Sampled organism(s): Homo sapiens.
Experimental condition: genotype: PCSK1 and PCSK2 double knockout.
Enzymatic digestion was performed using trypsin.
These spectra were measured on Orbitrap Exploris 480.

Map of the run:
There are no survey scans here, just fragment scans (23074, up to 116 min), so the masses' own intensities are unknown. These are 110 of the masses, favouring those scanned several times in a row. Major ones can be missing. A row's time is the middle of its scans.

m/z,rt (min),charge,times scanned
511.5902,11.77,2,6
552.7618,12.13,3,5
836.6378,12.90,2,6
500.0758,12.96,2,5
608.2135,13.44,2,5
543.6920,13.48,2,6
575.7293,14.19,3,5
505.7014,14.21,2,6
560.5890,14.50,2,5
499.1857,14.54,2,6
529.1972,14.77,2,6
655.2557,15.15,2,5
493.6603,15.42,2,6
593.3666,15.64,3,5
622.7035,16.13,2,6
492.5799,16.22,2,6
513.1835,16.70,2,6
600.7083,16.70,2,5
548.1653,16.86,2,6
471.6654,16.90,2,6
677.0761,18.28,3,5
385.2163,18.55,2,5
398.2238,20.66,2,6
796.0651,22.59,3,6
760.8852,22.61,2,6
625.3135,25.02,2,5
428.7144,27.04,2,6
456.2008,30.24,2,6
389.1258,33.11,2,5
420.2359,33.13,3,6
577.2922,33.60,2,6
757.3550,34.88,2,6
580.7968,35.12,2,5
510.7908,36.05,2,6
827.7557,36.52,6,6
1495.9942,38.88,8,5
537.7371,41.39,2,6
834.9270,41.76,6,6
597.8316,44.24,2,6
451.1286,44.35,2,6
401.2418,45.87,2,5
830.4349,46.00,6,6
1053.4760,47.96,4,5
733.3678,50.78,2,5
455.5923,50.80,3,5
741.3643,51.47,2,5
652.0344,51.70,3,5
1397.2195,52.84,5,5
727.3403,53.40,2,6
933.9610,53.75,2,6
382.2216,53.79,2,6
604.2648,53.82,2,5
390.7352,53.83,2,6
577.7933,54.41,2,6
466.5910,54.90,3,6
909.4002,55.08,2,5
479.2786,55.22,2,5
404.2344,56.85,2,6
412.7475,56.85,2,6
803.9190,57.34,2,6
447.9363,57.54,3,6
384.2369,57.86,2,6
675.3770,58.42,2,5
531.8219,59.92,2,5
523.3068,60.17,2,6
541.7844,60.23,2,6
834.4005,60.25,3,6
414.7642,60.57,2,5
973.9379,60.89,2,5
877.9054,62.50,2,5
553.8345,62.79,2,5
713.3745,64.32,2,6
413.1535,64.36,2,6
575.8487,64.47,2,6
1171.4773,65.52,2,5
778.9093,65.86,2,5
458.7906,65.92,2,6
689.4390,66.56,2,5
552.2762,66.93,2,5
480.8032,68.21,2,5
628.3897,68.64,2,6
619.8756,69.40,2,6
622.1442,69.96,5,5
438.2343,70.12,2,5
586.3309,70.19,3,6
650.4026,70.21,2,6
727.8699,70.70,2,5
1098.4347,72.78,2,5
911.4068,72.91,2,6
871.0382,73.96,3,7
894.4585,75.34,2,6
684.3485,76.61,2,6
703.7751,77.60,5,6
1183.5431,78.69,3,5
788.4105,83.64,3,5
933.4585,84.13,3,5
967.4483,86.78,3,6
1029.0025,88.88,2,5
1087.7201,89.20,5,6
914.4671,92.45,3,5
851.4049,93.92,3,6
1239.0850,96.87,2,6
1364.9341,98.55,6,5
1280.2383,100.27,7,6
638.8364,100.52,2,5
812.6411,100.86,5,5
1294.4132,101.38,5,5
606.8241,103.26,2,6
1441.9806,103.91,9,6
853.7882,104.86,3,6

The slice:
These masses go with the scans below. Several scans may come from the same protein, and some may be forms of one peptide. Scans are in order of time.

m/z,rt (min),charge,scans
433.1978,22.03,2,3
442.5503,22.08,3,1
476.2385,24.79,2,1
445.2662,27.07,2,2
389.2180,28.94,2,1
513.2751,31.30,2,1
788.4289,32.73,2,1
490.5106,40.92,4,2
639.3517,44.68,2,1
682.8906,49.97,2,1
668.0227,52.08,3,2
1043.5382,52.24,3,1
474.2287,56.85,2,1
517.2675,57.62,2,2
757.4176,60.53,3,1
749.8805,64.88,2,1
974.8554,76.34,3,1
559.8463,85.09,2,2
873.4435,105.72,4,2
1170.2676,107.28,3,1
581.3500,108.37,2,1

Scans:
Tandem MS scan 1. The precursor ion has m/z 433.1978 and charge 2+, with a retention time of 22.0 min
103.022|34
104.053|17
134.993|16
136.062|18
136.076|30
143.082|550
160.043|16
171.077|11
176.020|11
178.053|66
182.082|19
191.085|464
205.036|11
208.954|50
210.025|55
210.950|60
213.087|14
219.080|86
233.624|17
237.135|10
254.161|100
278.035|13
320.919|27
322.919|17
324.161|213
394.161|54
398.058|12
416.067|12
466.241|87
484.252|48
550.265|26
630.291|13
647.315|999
Best candidate: SMPRPDY [90%]
Marked peaks: 182.08 is y1, 394.16 is y3, 550.27 is y4, 647.32 is y5, 324.16 is y5(2+), 219.08 is b2, 630.29 is y5-17, 191.09 is a2, 213.09 is internal PD, 254.16 is internal PR, 466.24 is internal PRPD, 104.05 is immonium M, 136.08 is immonium Y

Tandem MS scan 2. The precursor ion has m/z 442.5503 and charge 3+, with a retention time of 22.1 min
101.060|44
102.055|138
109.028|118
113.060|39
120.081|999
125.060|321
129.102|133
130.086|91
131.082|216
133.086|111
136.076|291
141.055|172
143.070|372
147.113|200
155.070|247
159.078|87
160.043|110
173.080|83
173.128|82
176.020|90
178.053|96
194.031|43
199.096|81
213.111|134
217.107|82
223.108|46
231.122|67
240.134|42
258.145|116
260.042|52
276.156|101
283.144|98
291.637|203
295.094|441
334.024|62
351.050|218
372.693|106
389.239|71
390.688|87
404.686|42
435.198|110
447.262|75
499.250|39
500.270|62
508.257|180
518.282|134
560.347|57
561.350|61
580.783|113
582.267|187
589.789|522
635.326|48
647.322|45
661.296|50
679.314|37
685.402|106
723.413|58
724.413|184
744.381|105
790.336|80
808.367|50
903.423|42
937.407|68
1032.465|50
Best candidate: FYRDPEEIEK [99%]
Marked peaks: 147.11 is y1, 276.16 is y2, 389.24 is y3, 518.28 is y4, 647.32 is y5, 744.38 is y6, 372.69 is y6(2+), 508.26 is y8(2+), 589.79 is y9(2+), 582.27 is b4, 291.64 is b4(2+), 679.31 is b5, 808.37 is b6, 404.69 is b6(2+), 937.41 is b7, 129.10 is y1-18, 130.09 is y1-17, 258.15 is y2-18, 500.27 is y4-18, 499.25 is y8-18(2+), 580.78 is y9-18(2+), 283.14 is a2, 435.20 is internal YRD, 102.06 is immonium E, 120.08 is immonium F, 136.08 is immonium Y

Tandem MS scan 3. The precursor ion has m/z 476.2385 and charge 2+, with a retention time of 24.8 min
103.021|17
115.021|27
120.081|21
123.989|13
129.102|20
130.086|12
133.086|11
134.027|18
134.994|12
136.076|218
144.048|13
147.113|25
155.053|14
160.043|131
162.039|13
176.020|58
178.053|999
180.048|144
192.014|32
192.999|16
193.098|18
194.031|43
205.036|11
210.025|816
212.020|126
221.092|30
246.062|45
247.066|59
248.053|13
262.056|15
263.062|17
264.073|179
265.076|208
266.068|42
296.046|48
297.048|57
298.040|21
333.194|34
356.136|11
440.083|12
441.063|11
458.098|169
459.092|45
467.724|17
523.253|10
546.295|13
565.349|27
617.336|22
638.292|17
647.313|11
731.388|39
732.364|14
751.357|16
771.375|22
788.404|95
Best candidate: YGNANVWK [90%]
Marked peaks: 147.11 is y1, 333.19 is y2, 546.30 is y4, 617.34 is y5, 731.39 is y6, 788.40 is y7, 221.09 is b2, 129.10 is y1-18, 130.09 is y1-17, 771.38 is y7-17, 193.10 is a2, 467.72 is p-17(2+), 136.08 is immonium Y

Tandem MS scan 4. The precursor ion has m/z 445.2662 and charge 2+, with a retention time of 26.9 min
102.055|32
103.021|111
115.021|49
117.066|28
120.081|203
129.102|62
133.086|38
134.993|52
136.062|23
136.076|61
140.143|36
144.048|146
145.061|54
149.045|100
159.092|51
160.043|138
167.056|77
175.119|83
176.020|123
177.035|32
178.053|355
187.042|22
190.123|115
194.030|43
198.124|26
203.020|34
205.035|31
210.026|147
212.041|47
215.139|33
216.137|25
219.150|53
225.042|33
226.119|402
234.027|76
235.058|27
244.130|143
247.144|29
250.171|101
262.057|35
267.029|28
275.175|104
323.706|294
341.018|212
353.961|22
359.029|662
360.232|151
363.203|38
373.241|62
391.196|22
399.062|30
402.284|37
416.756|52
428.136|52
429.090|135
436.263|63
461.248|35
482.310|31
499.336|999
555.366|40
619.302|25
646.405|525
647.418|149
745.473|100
Best candidate: GSVFPKVR [99%]
Marked peaks: 175.12 is y1, 402.28 is y3, 499.34 is y4, 250.17 is y4(2+), 646.41 is y5, 323.71 is y5(2+), 745.47 is y6, 373.24 is y6(2+), 416.76 is y7(2+), 145.06 is b2, 244.13 is b3, 391.20 is b4, 482.31 is y4-17, 226.12 is b3-18, 117.07 is a2, 216.14 is a3, 363.20 is a4, 436.26 is p-18(2+), 219.15 is internal VF-28, 247.14 is internal VF, 120.08 is immonium F

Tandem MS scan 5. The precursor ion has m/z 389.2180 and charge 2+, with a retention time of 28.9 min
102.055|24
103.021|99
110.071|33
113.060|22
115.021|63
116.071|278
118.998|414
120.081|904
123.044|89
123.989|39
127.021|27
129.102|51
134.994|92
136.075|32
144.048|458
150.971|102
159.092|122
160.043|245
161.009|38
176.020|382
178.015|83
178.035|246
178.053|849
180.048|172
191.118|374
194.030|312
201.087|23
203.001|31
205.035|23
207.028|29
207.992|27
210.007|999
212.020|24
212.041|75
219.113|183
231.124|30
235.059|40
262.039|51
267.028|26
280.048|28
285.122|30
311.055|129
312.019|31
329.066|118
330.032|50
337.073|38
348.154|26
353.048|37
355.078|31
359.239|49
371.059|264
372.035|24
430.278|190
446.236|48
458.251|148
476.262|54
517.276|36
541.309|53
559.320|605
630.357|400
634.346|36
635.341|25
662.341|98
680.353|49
Best candidate: FAEAARL [90%]
Marked peaks: 359.24 is y3, 430.28 is y4, 559.32 is y5, 630.36 is y6, 219.11 is b2, 348.15 is b3, 541.31 is y5-18, 191.12 is a2, 102.06 is immonium E, 120.08 is immonium F

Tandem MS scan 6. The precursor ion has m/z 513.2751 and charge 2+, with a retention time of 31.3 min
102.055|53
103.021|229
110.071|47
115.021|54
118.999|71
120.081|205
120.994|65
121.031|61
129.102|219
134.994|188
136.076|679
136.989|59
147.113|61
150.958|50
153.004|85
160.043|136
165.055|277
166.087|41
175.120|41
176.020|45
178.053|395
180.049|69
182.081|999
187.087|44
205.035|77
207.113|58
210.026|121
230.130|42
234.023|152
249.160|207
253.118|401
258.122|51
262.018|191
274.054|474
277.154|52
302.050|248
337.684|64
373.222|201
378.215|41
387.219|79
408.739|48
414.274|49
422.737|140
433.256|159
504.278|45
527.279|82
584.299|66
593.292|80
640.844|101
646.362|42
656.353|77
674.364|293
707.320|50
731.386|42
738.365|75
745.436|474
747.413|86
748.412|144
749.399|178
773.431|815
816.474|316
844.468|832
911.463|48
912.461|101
Best candidate: LYRPGSVAY [99%]
Marked peaks: 182.08 is y1, 253.12 is y2, 593.29 is y6, 749.40 is y7, 912.46 is y8, 277.15 is b2, 433.26 is b3, 674.36 is b6, 337.68 is b6(2+), 773.43 is b7, 387.22 is b7(2+), 844.47 is b8, 422.74 is b8(2+), 731.39 is y7-18, 656.35 is b6-18, 378.22 is b7-18(2+), 249.16 is a2, 745.44 is a7, 816.47 is a8, 136.08 is immonium Y

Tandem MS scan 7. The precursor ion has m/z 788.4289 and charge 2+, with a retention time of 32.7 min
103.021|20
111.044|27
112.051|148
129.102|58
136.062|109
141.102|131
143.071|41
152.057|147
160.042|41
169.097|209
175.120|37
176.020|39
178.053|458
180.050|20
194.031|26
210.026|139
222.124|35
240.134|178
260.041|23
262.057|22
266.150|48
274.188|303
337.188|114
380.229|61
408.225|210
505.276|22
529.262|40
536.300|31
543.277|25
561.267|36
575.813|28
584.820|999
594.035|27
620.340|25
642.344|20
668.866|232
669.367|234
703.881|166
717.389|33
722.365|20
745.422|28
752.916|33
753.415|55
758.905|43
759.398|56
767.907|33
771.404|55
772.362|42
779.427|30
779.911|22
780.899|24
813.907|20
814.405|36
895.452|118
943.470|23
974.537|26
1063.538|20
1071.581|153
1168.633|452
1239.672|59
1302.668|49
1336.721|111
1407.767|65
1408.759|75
Best candidate: APAPAPPGTVTQVDVR [99%]
Marked peaks: 175.12 is y1, 274.19 is y2, 717.39 is y6, 974.54 is y9, 1071.58 is y10, 1168.63 is y11, 584.82 is y11(2+), 1239.67 is y12, 620.34 is y12(2+), 1336.72 is y13, 668.87 is y13(2+), 1407.77 is y14, 752.92 is y15(2+), 169.10 is b2, 240.13 is b3, 337.19 is b4, 408.23 is b5, 505.28 is b6, 1302.67 is b14, 575.81 is y11-18(2+), 222.12 is b3-18, 141.10 is a2, 380.23 is a5, 779.43 is p-18(2+), 779.91 is p-17(2+), 266.15 is internal PAP, 669.37 is y13(2+) iso1, 753.42 is y15(2+) iso1, 1408.76 is y14 iso1

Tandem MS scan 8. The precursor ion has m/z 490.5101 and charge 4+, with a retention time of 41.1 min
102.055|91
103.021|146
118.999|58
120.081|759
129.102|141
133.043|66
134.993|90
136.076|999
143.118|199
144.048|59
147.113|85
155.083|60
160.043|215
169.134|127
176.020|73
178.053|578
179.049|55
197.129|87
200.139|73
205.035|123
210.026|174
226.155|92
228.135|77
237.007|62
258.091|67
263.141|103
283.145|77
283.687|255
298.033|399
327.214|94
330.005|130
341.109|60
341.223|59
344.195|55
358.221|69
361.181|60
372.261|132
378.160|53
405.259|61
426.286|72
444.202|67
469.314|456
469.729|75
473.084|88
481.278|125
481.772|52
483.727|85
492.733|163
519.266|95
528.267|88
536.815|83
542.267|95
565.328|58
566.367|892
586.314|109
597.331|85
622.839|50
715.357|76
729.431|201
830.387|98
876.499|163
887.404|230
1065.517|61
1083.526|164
Best candidate: GLRVC(cam)EDGPVFYPPPKK [99%]
Marked peaks: 147.11 is y1, 372.26 is y3, 469.31 is y4, 566.37 is y5, 283.69 is y5(2+), 729.43 is y6, 876.50 is y7, 536.82 is y9(2+), 565.33 is y10(2+), 622.84 is y11(2+), 327.21 is b3, 426.29 is b4, 586.31 is b5, 715.36 is b6, 830.39 is b7, 887.40 is b8, 444.20 is b8(2+), 492.73 is b9(2+), 1083.53 is b10, 542.27 is b10(2+), 129.10 is y1-18, 483.73 is b9-18(2+), 1065.52 is b10-18, 143.12 is a2, 155.08 is internal GP, 169.13 is internal PV-28, 197.13 is internal PV, 226.16 is internal PK, 344.20 is internal PVF, 102.06 is immonium E, 120.08 is immonium F, 133.04 is immonium C(cam), 136.08 is immonium Y

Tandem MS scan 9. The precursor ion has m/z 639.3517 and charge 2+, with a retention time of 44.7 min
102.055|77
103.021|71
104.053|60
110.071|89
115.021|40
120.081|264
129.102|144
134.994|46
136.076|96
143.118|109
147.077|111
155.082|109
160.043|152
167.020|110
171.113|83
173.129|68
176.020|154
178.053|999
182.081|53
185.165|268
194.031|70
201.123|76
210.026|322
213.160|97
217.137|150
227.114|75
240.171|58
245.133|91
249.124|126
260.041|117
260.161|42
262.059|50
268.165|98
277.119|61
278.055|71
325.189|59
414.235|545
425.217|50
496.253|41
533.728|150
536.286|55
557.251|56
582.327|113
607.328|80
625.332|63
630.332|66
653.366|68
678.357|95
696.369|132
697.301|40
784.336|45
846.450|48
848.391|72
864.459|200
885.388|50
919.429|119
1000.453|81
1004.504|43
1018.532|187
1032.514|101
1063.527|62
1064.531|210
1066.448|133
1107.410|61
Best candidate: SLAGPAGAAPAPGLGA [90%]
Marked peaks: 147.08 is y2, 260.16 is y3, 414.24 is y5, 582.33 is y7, 653.37 is y8, 201.12 is b2, 625.33 is b8, 696.37 is b9, 864.46 is b11, 1018.53 is b13, 536.29 is b7-18, 678.36 is b9-18, 846.45 is b11-18, 173.13 is a2, 268.17 is internal PGL, 325.19 is internal PGLG

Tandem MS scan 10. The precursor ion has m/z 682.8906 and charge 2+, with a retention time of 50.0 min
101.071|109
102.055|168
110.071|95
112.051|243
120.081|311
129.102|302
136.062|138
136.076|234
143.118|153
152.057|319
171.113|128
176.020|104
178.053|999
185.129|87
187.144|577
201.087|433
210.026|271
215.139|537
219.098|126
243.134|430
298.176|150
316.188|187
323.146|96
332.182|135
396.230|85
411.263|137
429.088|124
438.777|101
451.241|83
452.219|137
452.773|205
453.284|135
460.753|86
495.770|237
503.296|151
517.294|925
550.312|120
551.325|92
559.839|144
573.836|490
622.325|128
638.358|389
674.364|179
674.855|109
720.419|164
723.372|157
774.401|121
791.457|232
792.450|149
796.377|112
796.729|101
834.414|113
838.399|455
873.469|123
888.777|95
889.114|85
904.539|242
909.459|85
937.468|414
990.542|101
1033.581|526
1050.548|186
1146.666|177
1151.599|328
Best candidate: AGGHKVGLALELEA [99%]
Marked peaks: 219.10 is y2, 332.18 is y3, 323.15 is b4, 451.24 is b5, 550.31 is b6, 720.42 is b8, 791.46 is b9, 396.23 is b9(2+), 904.54 is b10, 452.77 is b10(2+), 1033.58 is b11, 517.29 is b11(2+), 1146.67 is b12, 573.84 is b12(2+), 638.36 is b13(2+), 201.09 is y2-18, 101.07 is a2, 674.36 is p-17(2+), 102.06 is immonium E, 110.07 is immonium H

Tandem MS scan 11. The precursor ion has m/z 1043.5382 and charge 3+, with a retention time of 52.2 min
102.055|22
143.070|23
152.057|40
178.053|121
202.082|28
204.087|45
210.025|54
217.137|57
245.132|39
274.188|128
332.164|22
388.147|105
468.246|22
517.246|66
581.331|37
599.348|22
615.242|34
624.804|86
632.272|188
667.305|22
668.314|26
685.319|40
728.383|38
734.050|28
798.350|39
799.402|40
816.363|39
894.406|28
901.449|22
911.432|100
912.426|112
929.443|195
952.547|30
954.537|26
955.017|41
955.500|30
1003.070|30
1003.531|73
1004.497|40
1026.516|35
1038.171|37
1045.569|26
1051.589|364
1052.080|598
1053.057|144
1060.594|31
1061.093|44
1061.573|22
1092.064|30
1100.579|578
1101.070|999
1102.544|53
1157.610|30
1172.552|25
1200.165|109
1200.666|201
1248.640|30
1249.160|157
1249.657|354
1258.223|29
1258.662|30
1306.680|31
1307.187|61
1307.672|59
Best candidate: MISNADPSIPPPPRAPAPAPPGT(ph)VTQVDVR [45%]; or MISNADPSIPPPPRAPAPAPPGTVT(ph)QVDVR [40%]; or anything else [15%]
Marked peaks (best match): 274.19 is y2, 624.80 is y11(2+), 1003.53 is y19(2+), 1100.58 is y21(2+), 1249.16 is y24(2+), 1306.68 is y25(2+), 245.13 is b2, 332.16 is b3, 517.25 is b5, 632.27 is b6, 816.36 is b8, 929.44 is b9, 954.54 is y19-98(2+), 1003.07 is y20-98(2+), 1051.59 is y21-98(2+), 1092.06 is y21-17(2+), 1200.17 is y24-98(2+), 615.24 is b6-17, 798.35 is b8-18, 911.43 is b9-18, 912.43 is b9-17, 728.38 is b14-18(2+), 1157.61 is b24-98(2+), 217.14 is a2, 901.45 is a9, 202.08 is internal SN, 388.15 is internal SNAD, 1200.67 is y24-98(2+) iso1, 1249.66 is y24(2+) iso1, 1307.19 is y25(2+) iso1

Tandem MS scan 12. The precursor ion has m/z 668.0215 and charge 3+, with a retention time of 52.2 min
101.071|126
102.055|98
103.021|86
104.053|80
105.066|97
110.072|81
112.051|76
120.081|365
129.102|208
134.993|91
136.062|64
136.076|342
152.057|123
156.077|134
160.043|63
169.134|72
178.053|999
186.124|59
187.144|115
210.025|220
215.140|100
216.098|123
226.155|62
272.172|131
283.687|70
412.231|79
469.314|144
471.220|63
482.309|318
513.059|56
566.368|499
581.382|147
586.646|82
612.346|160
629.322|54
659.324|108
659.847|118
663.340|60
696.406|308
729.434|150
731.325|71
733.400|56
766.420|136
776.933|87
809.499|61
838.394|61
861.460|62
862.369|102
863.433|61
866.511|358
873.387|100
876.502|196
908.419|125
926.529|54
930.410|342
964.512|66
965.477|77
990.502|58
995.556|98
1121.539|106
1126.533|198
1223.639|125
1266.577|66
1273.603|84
Best candidate: not identified

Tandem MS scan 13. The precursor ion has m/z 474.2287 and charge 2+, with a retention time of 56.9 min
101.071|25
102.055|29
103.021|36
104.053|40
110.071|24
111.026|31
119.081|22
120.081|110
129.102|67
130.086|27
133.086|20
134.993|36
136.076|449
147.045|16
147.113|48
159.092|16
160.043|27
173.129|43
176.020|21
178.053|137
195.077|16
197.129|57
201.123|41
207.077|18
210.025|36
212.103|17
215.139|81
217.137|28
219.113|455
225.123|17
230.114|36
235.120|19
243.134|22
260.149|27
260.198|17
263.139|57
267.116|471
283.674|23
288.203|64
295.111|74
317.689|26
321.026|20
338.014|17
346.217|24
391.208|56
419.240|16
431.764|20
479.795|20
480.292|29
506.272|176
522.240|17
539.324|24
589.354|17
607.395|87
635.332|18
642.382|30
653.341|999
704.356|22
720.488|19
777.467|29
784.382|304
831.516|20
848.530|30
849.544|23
Best candidate: YMFSRPF [99%]
Marked peaks: 263.14 is y2, 419.24 is y3, 506.27 is y4, 653.34 is y5, 784.38 is y6, 295.11 is b2, 635.33 is y5-18, 267.12 is a2, 391.21 is internal FSR, 104.05 is immonium M, 120.08 is immonium F, 136.08 is immonium Y

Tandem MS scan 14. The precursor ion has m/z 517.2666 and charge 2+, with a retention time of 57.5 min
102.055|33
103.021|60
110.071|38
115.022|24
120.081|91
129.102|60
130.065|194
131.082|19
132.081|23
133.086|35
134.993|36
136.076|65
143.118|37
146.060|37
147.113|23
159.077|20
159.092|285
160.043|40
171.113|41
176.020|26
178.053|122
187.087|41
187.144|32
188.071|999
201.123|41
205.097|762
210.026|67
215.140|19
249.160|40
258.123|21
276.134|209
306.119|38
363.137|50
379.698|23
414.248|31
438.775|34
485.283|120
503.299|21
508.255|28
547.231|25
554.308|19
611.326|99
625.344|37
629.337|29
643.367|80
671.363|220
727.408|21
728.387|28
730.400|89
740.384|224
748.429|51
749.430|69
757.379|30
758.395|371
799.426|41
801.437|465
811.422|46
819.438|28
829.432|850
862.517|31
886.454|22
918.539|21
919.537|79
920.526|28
Best candidate: SRVAAWSAW [99%]
Marked peaks: 205.10 is y1, 276.13 is y2, 414.25 is b4, 485.28 is b5, 671.36 is b6, 758.40 is b7, 379.70 is b7(2+), 829.43 is b8, 187.09 is y1-18, 258.12 is y2-18, 740.38 is b7-18, 811.42 is b8-18, 643.37 is a6, 730.40 is a7, 801.44 is a8, 508.26 is p-18(2+), 131.08 is internal SA-28, 143.12 is internal VA-28, 159.08 is internal SA, 171.11 is internal VA, 159.09 is immonium W

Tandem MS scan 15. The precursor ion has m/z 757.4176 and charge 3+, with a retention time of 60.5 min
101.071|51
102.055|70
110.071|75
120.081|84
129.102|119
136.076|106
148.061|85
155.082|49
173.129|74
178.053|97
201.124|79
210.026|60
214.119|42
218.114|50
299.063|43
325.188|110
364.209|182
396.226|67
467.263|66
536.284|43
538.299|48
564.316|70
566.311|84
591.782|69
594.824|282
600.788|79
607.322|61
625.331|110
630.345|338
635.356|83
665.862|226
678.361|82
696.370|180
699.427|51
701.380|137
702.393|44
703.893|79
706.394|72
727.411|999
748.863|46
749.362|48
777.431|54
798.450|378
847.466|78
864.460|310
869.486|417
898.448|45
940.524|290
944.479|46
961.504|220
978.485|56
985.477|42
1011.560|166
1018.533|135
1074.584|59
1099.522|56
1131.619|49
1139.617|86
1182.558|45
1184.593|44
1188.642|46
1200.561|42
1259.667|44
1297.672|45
Compared with scan 9, this peptide measures about 992.54 Da heavier. The peaks in common include scan 9's b2, b8, b9, b11 and b13. Shifted by that mass: that scan's y2 to 1139.62 (y13 here).
Best candidate: SLAGPAGAAPAPGLGAAAAAPGALVRD [99%]
Marked peaks: 727.41 is y7, 364.21 is y7(2+), 798.45 is y8, 869.49 is y9, 940.52 is y10, 1011.56 is y11, 1139.62 is y13, 703.89 is y16(2+), 201.12 is b2, 625.33 is b8, 696.37 is b9, 864.46 is b11, 961.50 is b12, 1018.53 is b13, 1131.62 is b14, 1188.64 is b15, 1259.67 is b16, 536.28 is b7-18, 607.32 is b8-18, 678.36 is b9-18, 173.13 is a2, 155.08 is internal GP, 214.12 is internal AAA, 325.19 is internal PGLG, 396.23 is internal PGLGA, 467.26 is internal PGLGAA

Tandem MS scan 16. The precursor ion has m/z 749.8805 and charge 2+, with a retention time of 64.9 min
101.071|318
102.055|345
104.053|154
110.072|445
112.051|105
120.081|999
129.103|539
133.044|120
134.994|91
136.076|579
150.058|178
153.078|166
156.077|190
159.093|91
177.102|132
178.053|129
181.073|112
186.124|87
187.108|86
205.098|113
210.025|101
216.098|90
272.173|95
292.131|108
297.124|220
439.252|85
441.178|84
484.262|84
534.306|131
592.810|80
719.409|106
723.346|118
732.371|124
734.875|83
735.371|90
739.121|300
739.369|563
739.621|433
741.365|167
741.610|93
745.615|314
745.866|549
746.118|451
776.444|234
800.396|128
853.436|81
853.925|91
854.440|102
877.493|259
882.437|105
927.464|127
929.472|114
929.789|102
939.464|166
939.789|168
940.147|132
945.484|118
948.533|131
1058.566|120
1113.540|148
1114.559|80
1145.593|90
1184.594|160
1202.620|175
Best candidate: VSQAGKTLC(cam)LSGFM [99%]
Marked peaks: 150.06 is y1, 297.12 is y2, 441.18 is y4, 1113.54 is y10, 1184.59 is y11, 187.11 is b2, 945.48 is b9, 1058.57 is b10, 1145.59 is b11, 1202.62 is b12, 927.46 is b9-18, 592.81 is b12-18(2+), 741.37 is p-17(2+), 292.13 is internal SGF, 101.07 is immonium Q, 104.05 is immonium M, 120.08 is immonium F, 133.04 is immonium C(cam)

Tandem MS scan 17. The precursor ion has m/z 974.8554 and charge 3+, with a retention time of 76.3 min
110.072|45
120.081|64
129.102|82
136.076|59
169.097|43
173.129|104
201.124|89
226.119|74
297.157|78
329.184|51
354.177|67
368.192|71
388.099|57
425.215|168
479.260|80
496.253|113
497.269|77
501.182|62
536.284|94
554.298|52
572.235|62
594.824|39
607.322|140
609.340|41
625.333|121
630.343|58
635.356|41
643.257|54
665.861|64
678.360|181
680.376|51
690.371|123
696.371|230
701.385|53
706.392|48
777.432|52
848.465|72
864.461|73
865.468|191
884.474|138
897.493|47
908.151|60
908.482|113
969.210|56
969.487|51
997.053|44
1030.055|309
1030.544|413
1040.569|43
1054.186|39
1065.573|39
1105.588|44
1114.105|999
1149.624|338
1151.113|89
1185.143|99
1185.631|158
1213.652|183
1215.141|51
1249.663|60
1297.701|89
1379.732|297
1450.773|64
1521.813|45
Compared with scan 15, this peptide measures about 652.31 Da heavier. Shared peaks include that scan's b2, b8, b9 and b11. Shifted by that mass, divided by the ion's charge: that scan's y7 to 1379.73 (y13 here), y7(2+) to 690.37 (y13(2+) here), y8 to 1450.77 (y14 here), y9 to 1521.81 (y15 here), y16(2+) to 1030.06 (y22(2+) here).
Best candidate: SLAGPAGAAPAPGLGAAAAAPGALVRDVHSLSE [90%]
Marked peaks: 1379.73 is y13, 690.37 is y13(2+), 1450.77 is y14, 1521.81 is y15, 1030.06 is y22(2+), 1065.57 is y23(2+), 1114.11 is y24(2+), 1149.62 is y25(2+), 1185.14 is y26(2+), 1213.65 is y27(2+), 1297.70 is y29(2+), 884.47 is y30(3+), 908.15 is y31(3+), 201.12 is b2, 329.18 is b4, 497.27 is b6, 554.30 is b7, 625.33 is b8, 696.37 is b9, 864.46 is b11, 1105.59 is y24-17(2+), 479.26 is b6-18, 536.28 is b7-18, 607.32 is b8-18, 678.36 is b9-18, 173.13 is a2, 169.10 is internal PA, 226.12 is internal AGP, 297.16 is internal AGPA, 368.19 is internal PAGAA, 425.22 is internal HSLS, 110.07 is immonium H, 908.48 is y31(3+) iso1

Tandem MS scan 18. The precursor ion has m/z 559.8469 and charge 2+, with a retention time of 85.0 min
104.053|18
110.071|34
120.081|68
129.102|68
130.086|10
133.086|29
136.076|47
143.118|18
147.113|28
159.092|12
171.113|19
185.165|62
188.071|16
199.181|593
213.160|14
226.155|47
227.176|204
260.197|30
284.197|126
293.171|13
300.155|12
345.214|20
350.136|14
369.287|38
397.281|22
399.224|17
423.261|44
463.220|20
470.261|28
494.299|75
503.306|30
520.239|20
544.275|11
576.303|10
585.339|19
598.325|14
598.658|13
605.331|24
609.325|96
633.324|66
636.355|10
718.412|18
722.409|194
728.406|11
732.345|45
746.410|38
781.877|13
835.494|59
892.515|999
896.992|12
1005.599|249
Best candidate: ILGLLDAYLK [99%]
Marked peaks: 147.11 is y1, 260.20 is y2, 423.26 is y3, 494.30 is y4, 609.33 is y5, 722.41 is y6, 835.49 is y7, 892.52 is y8, 1005.60 is y9, 503.31 is y9(2+), 227.18 is b2, 284.20 is b3, 397.28 is b4, 129.10 is y1-18, 130.09 is y1-17, 199.18 is a2, 369.29 is a4, 143.12 is internal LG-28, 171.11 is internal LG, 300.16 is internal LDA, 350.14 is internal DAY, 399.22 is internal GLLD, 463.22 is internal LDAY, 136.08 is immonium Y

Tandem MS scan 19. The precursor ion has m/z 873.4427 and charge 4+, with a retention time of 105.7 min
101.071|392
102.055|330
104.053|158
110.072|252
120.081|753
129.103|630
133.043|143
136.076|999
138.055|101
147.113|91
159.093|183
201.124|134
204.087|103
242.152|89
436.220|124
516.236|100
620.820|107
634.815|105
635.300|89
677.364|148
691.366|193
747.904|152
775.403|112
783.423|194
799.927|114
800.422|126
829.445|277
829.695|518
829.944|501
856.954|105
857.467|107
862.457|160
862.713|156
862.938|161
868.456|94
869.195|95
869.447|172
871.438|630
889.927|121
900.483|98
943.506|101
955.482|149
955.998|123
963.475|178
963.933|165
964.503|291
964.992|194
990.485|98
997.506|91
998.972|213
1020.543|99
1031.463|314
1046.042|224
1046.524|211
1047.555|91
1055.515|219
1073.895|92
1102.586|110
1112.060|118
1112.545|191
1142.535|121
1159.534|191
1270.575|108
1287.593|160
Best candidate: not identified

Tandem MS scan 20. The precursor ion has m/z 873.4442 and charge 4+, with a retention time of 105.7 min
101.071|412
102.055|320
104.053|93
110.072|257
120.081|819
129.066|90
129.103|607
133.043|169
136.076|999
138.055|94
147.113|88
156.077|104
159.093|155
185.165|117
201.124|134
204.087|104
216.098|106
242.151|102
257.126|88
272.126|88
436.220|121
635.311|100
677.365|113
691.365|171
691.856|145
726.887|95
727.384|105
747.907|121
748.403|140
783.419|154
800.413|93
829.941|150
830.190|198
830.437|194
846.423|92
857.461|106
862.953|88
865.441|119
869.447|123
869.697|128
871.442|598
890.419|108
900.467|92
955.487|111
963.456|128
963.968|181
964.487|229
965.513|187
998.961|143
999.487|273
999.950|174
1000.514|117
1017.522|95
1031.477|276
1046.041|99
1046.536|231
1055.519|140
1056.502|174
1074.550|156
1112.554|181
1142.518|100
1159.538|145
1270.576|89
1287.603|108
Best candidate: (carb)-DLGEEHFKGLVLIAFSQYLQQC(cam)PFDEHVK [25%]; or anything else [75%]
Marked peaks: 147.11 is y1, 871.44 is y7, 436.22 is y7(2+), 1031.48 is y8, 1159.54 is y9, 1287.60 is y10, 963.46 is y15(2+), 998.96 is y16(2+), 1055.52 is y17(2+), 272.13 is b2, 1056.50 is b9, 691.37 is b12(2+), 747.91 is b13(2+), 783.42 is b14(2+), 900.47 is b16(2+), 964.49 is b17(2+), 1046.04 is b18(2+), 955.49 is b24(3+), 129.10 is y1-18, 1142.52 is y9-17, 1270.58 is y10-17, 216.10 is internal SQ, 242.15 is internal LQ, 257.13 is internal QQ, 101.07 is immonium Q, 102.06 is immonium E, 110.07 is immonium H, 120.08 is immonium F, 133.04 is immonium C(cam), 136.08 is immonium Y, 748.40 is b13(2+) iso1, 1046.54 is b18(2+) iso1

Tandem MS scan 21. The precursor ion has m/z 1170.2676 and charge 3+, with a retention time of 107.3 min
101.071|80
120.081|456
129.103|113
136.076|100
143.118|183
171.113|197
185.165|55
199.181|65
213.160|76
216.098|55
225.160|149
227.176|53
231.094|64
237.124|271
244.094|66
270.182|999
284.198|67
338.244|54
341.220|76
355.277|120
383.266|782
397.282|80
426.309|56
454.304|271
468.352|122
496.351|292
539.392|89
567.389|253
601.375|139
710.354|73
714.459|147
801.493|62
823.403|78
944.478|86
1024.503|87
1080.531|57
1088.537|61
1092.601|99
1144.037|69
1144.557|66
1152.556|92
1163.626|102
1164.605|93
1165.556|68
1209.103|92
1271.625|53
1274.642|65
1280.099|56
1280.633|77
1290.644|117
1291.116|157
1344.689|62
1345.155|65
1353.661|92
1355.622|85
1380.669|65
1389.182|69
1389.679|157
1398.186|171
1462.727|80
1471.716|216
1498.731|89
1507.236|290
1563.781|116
Best candidate: GLVLIAFSQYLQQC(cam)PFDEHVKLVNELTEFA [99%]
Marked peaks: 237.12 is y2, 823.40 is y7, 1163.63 is y10, 944.48 is y16(2+), 1024.50 is y17(2+), 1088.54 is y18(2+), 1152.56 is y19(2+), 1209.10 is y20(2+), 1290.64 is y21(2+), 1398.19 is y23(2+), 1471.72 is y24(2+), 1507.24 is y25(2+), 1563.78 is y26(2+), 171.11 is b2, 270.18 is b3, 383.27 is b4, 496.35 is b5, 567.39 is b6, 714.46 is b7, 801.49 is b8, 1092.60 is b10, 1144.04 is y19-17(2+), 1389.18 is y23-18(2+), 1389.68 is y23-17(2+), 1462.73 is y24-18(2+), 1498.73 is y25-17(2+), 143.12 is a2, 539.39 is a6, 1164.61 is p-17(3+), 185.17 is internal LV-28, 199.18 is internal LI-28, 213.16 is internal LV, 216.10 is internal SQ, 227.18 is internal LI, 244.09 is internal NE, 397.28 is internal VLIA, 101.07 is immonium Q, 120.08 is immonium F, 136.08 is immonium Y

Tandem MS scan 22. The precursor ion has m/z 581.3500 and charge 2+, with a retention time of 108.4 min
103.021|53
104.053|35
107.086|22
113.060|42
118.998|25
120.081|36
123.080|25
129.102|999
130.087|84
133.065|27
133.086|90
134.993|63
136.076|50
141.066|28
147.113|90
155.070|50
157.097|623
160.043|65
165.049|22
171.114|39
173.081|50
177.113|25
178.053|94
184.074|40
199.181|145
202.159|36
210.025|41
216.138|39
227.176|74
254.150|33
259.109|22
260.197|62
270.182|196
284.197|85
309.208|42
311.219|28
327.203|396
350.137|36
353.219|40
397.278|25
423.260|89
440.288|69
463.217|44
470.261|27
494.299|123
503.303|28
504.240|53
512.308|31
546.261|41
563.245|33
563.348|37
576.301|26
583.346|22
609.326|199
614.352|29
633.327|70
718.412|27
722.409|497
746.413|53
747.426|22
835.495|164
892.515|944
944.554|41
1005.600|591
Compared with scan 18, this peptide measures about 43.01 Da heavier. Recurring here: scan 18's y3, y4, y5, y6, y7, y8, y9 and y9(2+). Moved by the same mass: scan 18's b2 to 270.18, b3 to 327.20, b4 to 440.29.
Best candidate: (carb)-ILGLLDAYLK [90%]
Marked peaks: 147.11 is y1, 260.20 is y2, 423.26 is y3, 494.30 is y4, 609.33 is y5, 722.41 is y6, 835.50 is y7, 892.52 is y8, 1005.60 is y9, 503.30 is y9(2+), 157.10 is b1, 270.18 is b2, 327.20 is b3, 440.29 is b4, 130.09 is y1-17, 129.10 is a1, 171.11 is internal LG, 199.18 is internal LL-28, 227.18 is internal LL, 284.20 is internal LGL, 350.14 is internal DAY, 463.22 is internal LDAY, 136.08 is immonium Y

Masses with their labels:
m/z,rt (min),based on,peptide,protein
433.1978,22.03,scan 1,SMPRPDY,MUC13
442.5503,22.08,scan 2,FYRDPEEIEK,RPSA (or a close relative)
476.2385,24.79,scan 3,YGNANVWK,PPP2CA (or a close relative)
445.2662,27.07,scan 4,GSVFPKVR,MUC13
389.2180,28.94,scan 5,FAEAARL,CTSD
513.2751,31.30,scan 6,LYRPGSVAY,ACLY
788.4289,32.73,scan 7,APAPAPPGTVTQVDVR,EPS8
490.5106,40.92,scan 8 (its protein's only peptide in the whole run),GLRVC(cam)EDGPVFYPPPKK,RNASET2 (rests on one peptide)
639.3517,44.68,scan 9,SLAGPAGAAPAPGLGA,LFNG
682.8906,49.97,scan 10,AGGHKVGLALELEA,VDAC2
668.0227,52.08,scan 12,unknown,-
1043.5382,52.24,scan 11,MISNADPSIPPPPRAPAPAPPGT(ph)VTQVDVR (site uncertain),EPS8
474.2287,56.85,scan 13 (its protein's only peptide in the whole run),YMFSRPF,RPL21 (rests on one peptide)
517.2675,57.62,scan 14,SRVAAWSAW,EPS8
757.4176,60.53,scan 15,SLAGPAGAAPAPGLGAAAAAPGALVRD,LFNG
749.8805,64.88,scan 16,VSQAGKTLC(cam)LSGFM,CTSD
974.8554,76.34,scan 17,SLAGPAGAAPAPGLGAAAAAPGALVRDVHSLSE,LFNG
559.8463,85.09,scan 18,ILGLLDAYLK,EEF1G
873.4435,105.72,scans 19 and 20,(carb)-DLGEEHFKGLVLIAFSQYLQQC(cam)PFDEHVK (only a guess),"ALB of Bos taurus, a contaminant, if the peptide is right"
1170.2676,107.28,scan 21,GLVLIAFSQYLQQC(cam)PFDEHVKLVNELTEFA,"ALB of Bos taurus, a contaminant"
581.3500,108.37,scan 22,(carb)-ILGLLDAYLK,EEF1G

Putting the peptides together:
- Scans 1 and 4: 2 peptides of Mucin-13 (MUC13, Q9H3R2). These scans cover residues 481-488 and 506-512 of its 512 residues.
- Scans 5 and 16: 2 peptides of Cathepsin D (CTSD, P07339). These scans cover residues 358-371 and 406-412 of its 412 residues.
- Scans 7, 11 and 14: 3 peptides of Epidermal growth factor receptor kinase substrate 8 (EPS8, Q12929). These scans cover residues 201-239 of its 822 residues.
- Scans 9, 15 and 17: 3 peptides of Beta-1,3-N-acetylglucosaminyltransferase lunatic fringe (LFNG, Q8NES3). These scans cover residues 44-76 of its 379 residues.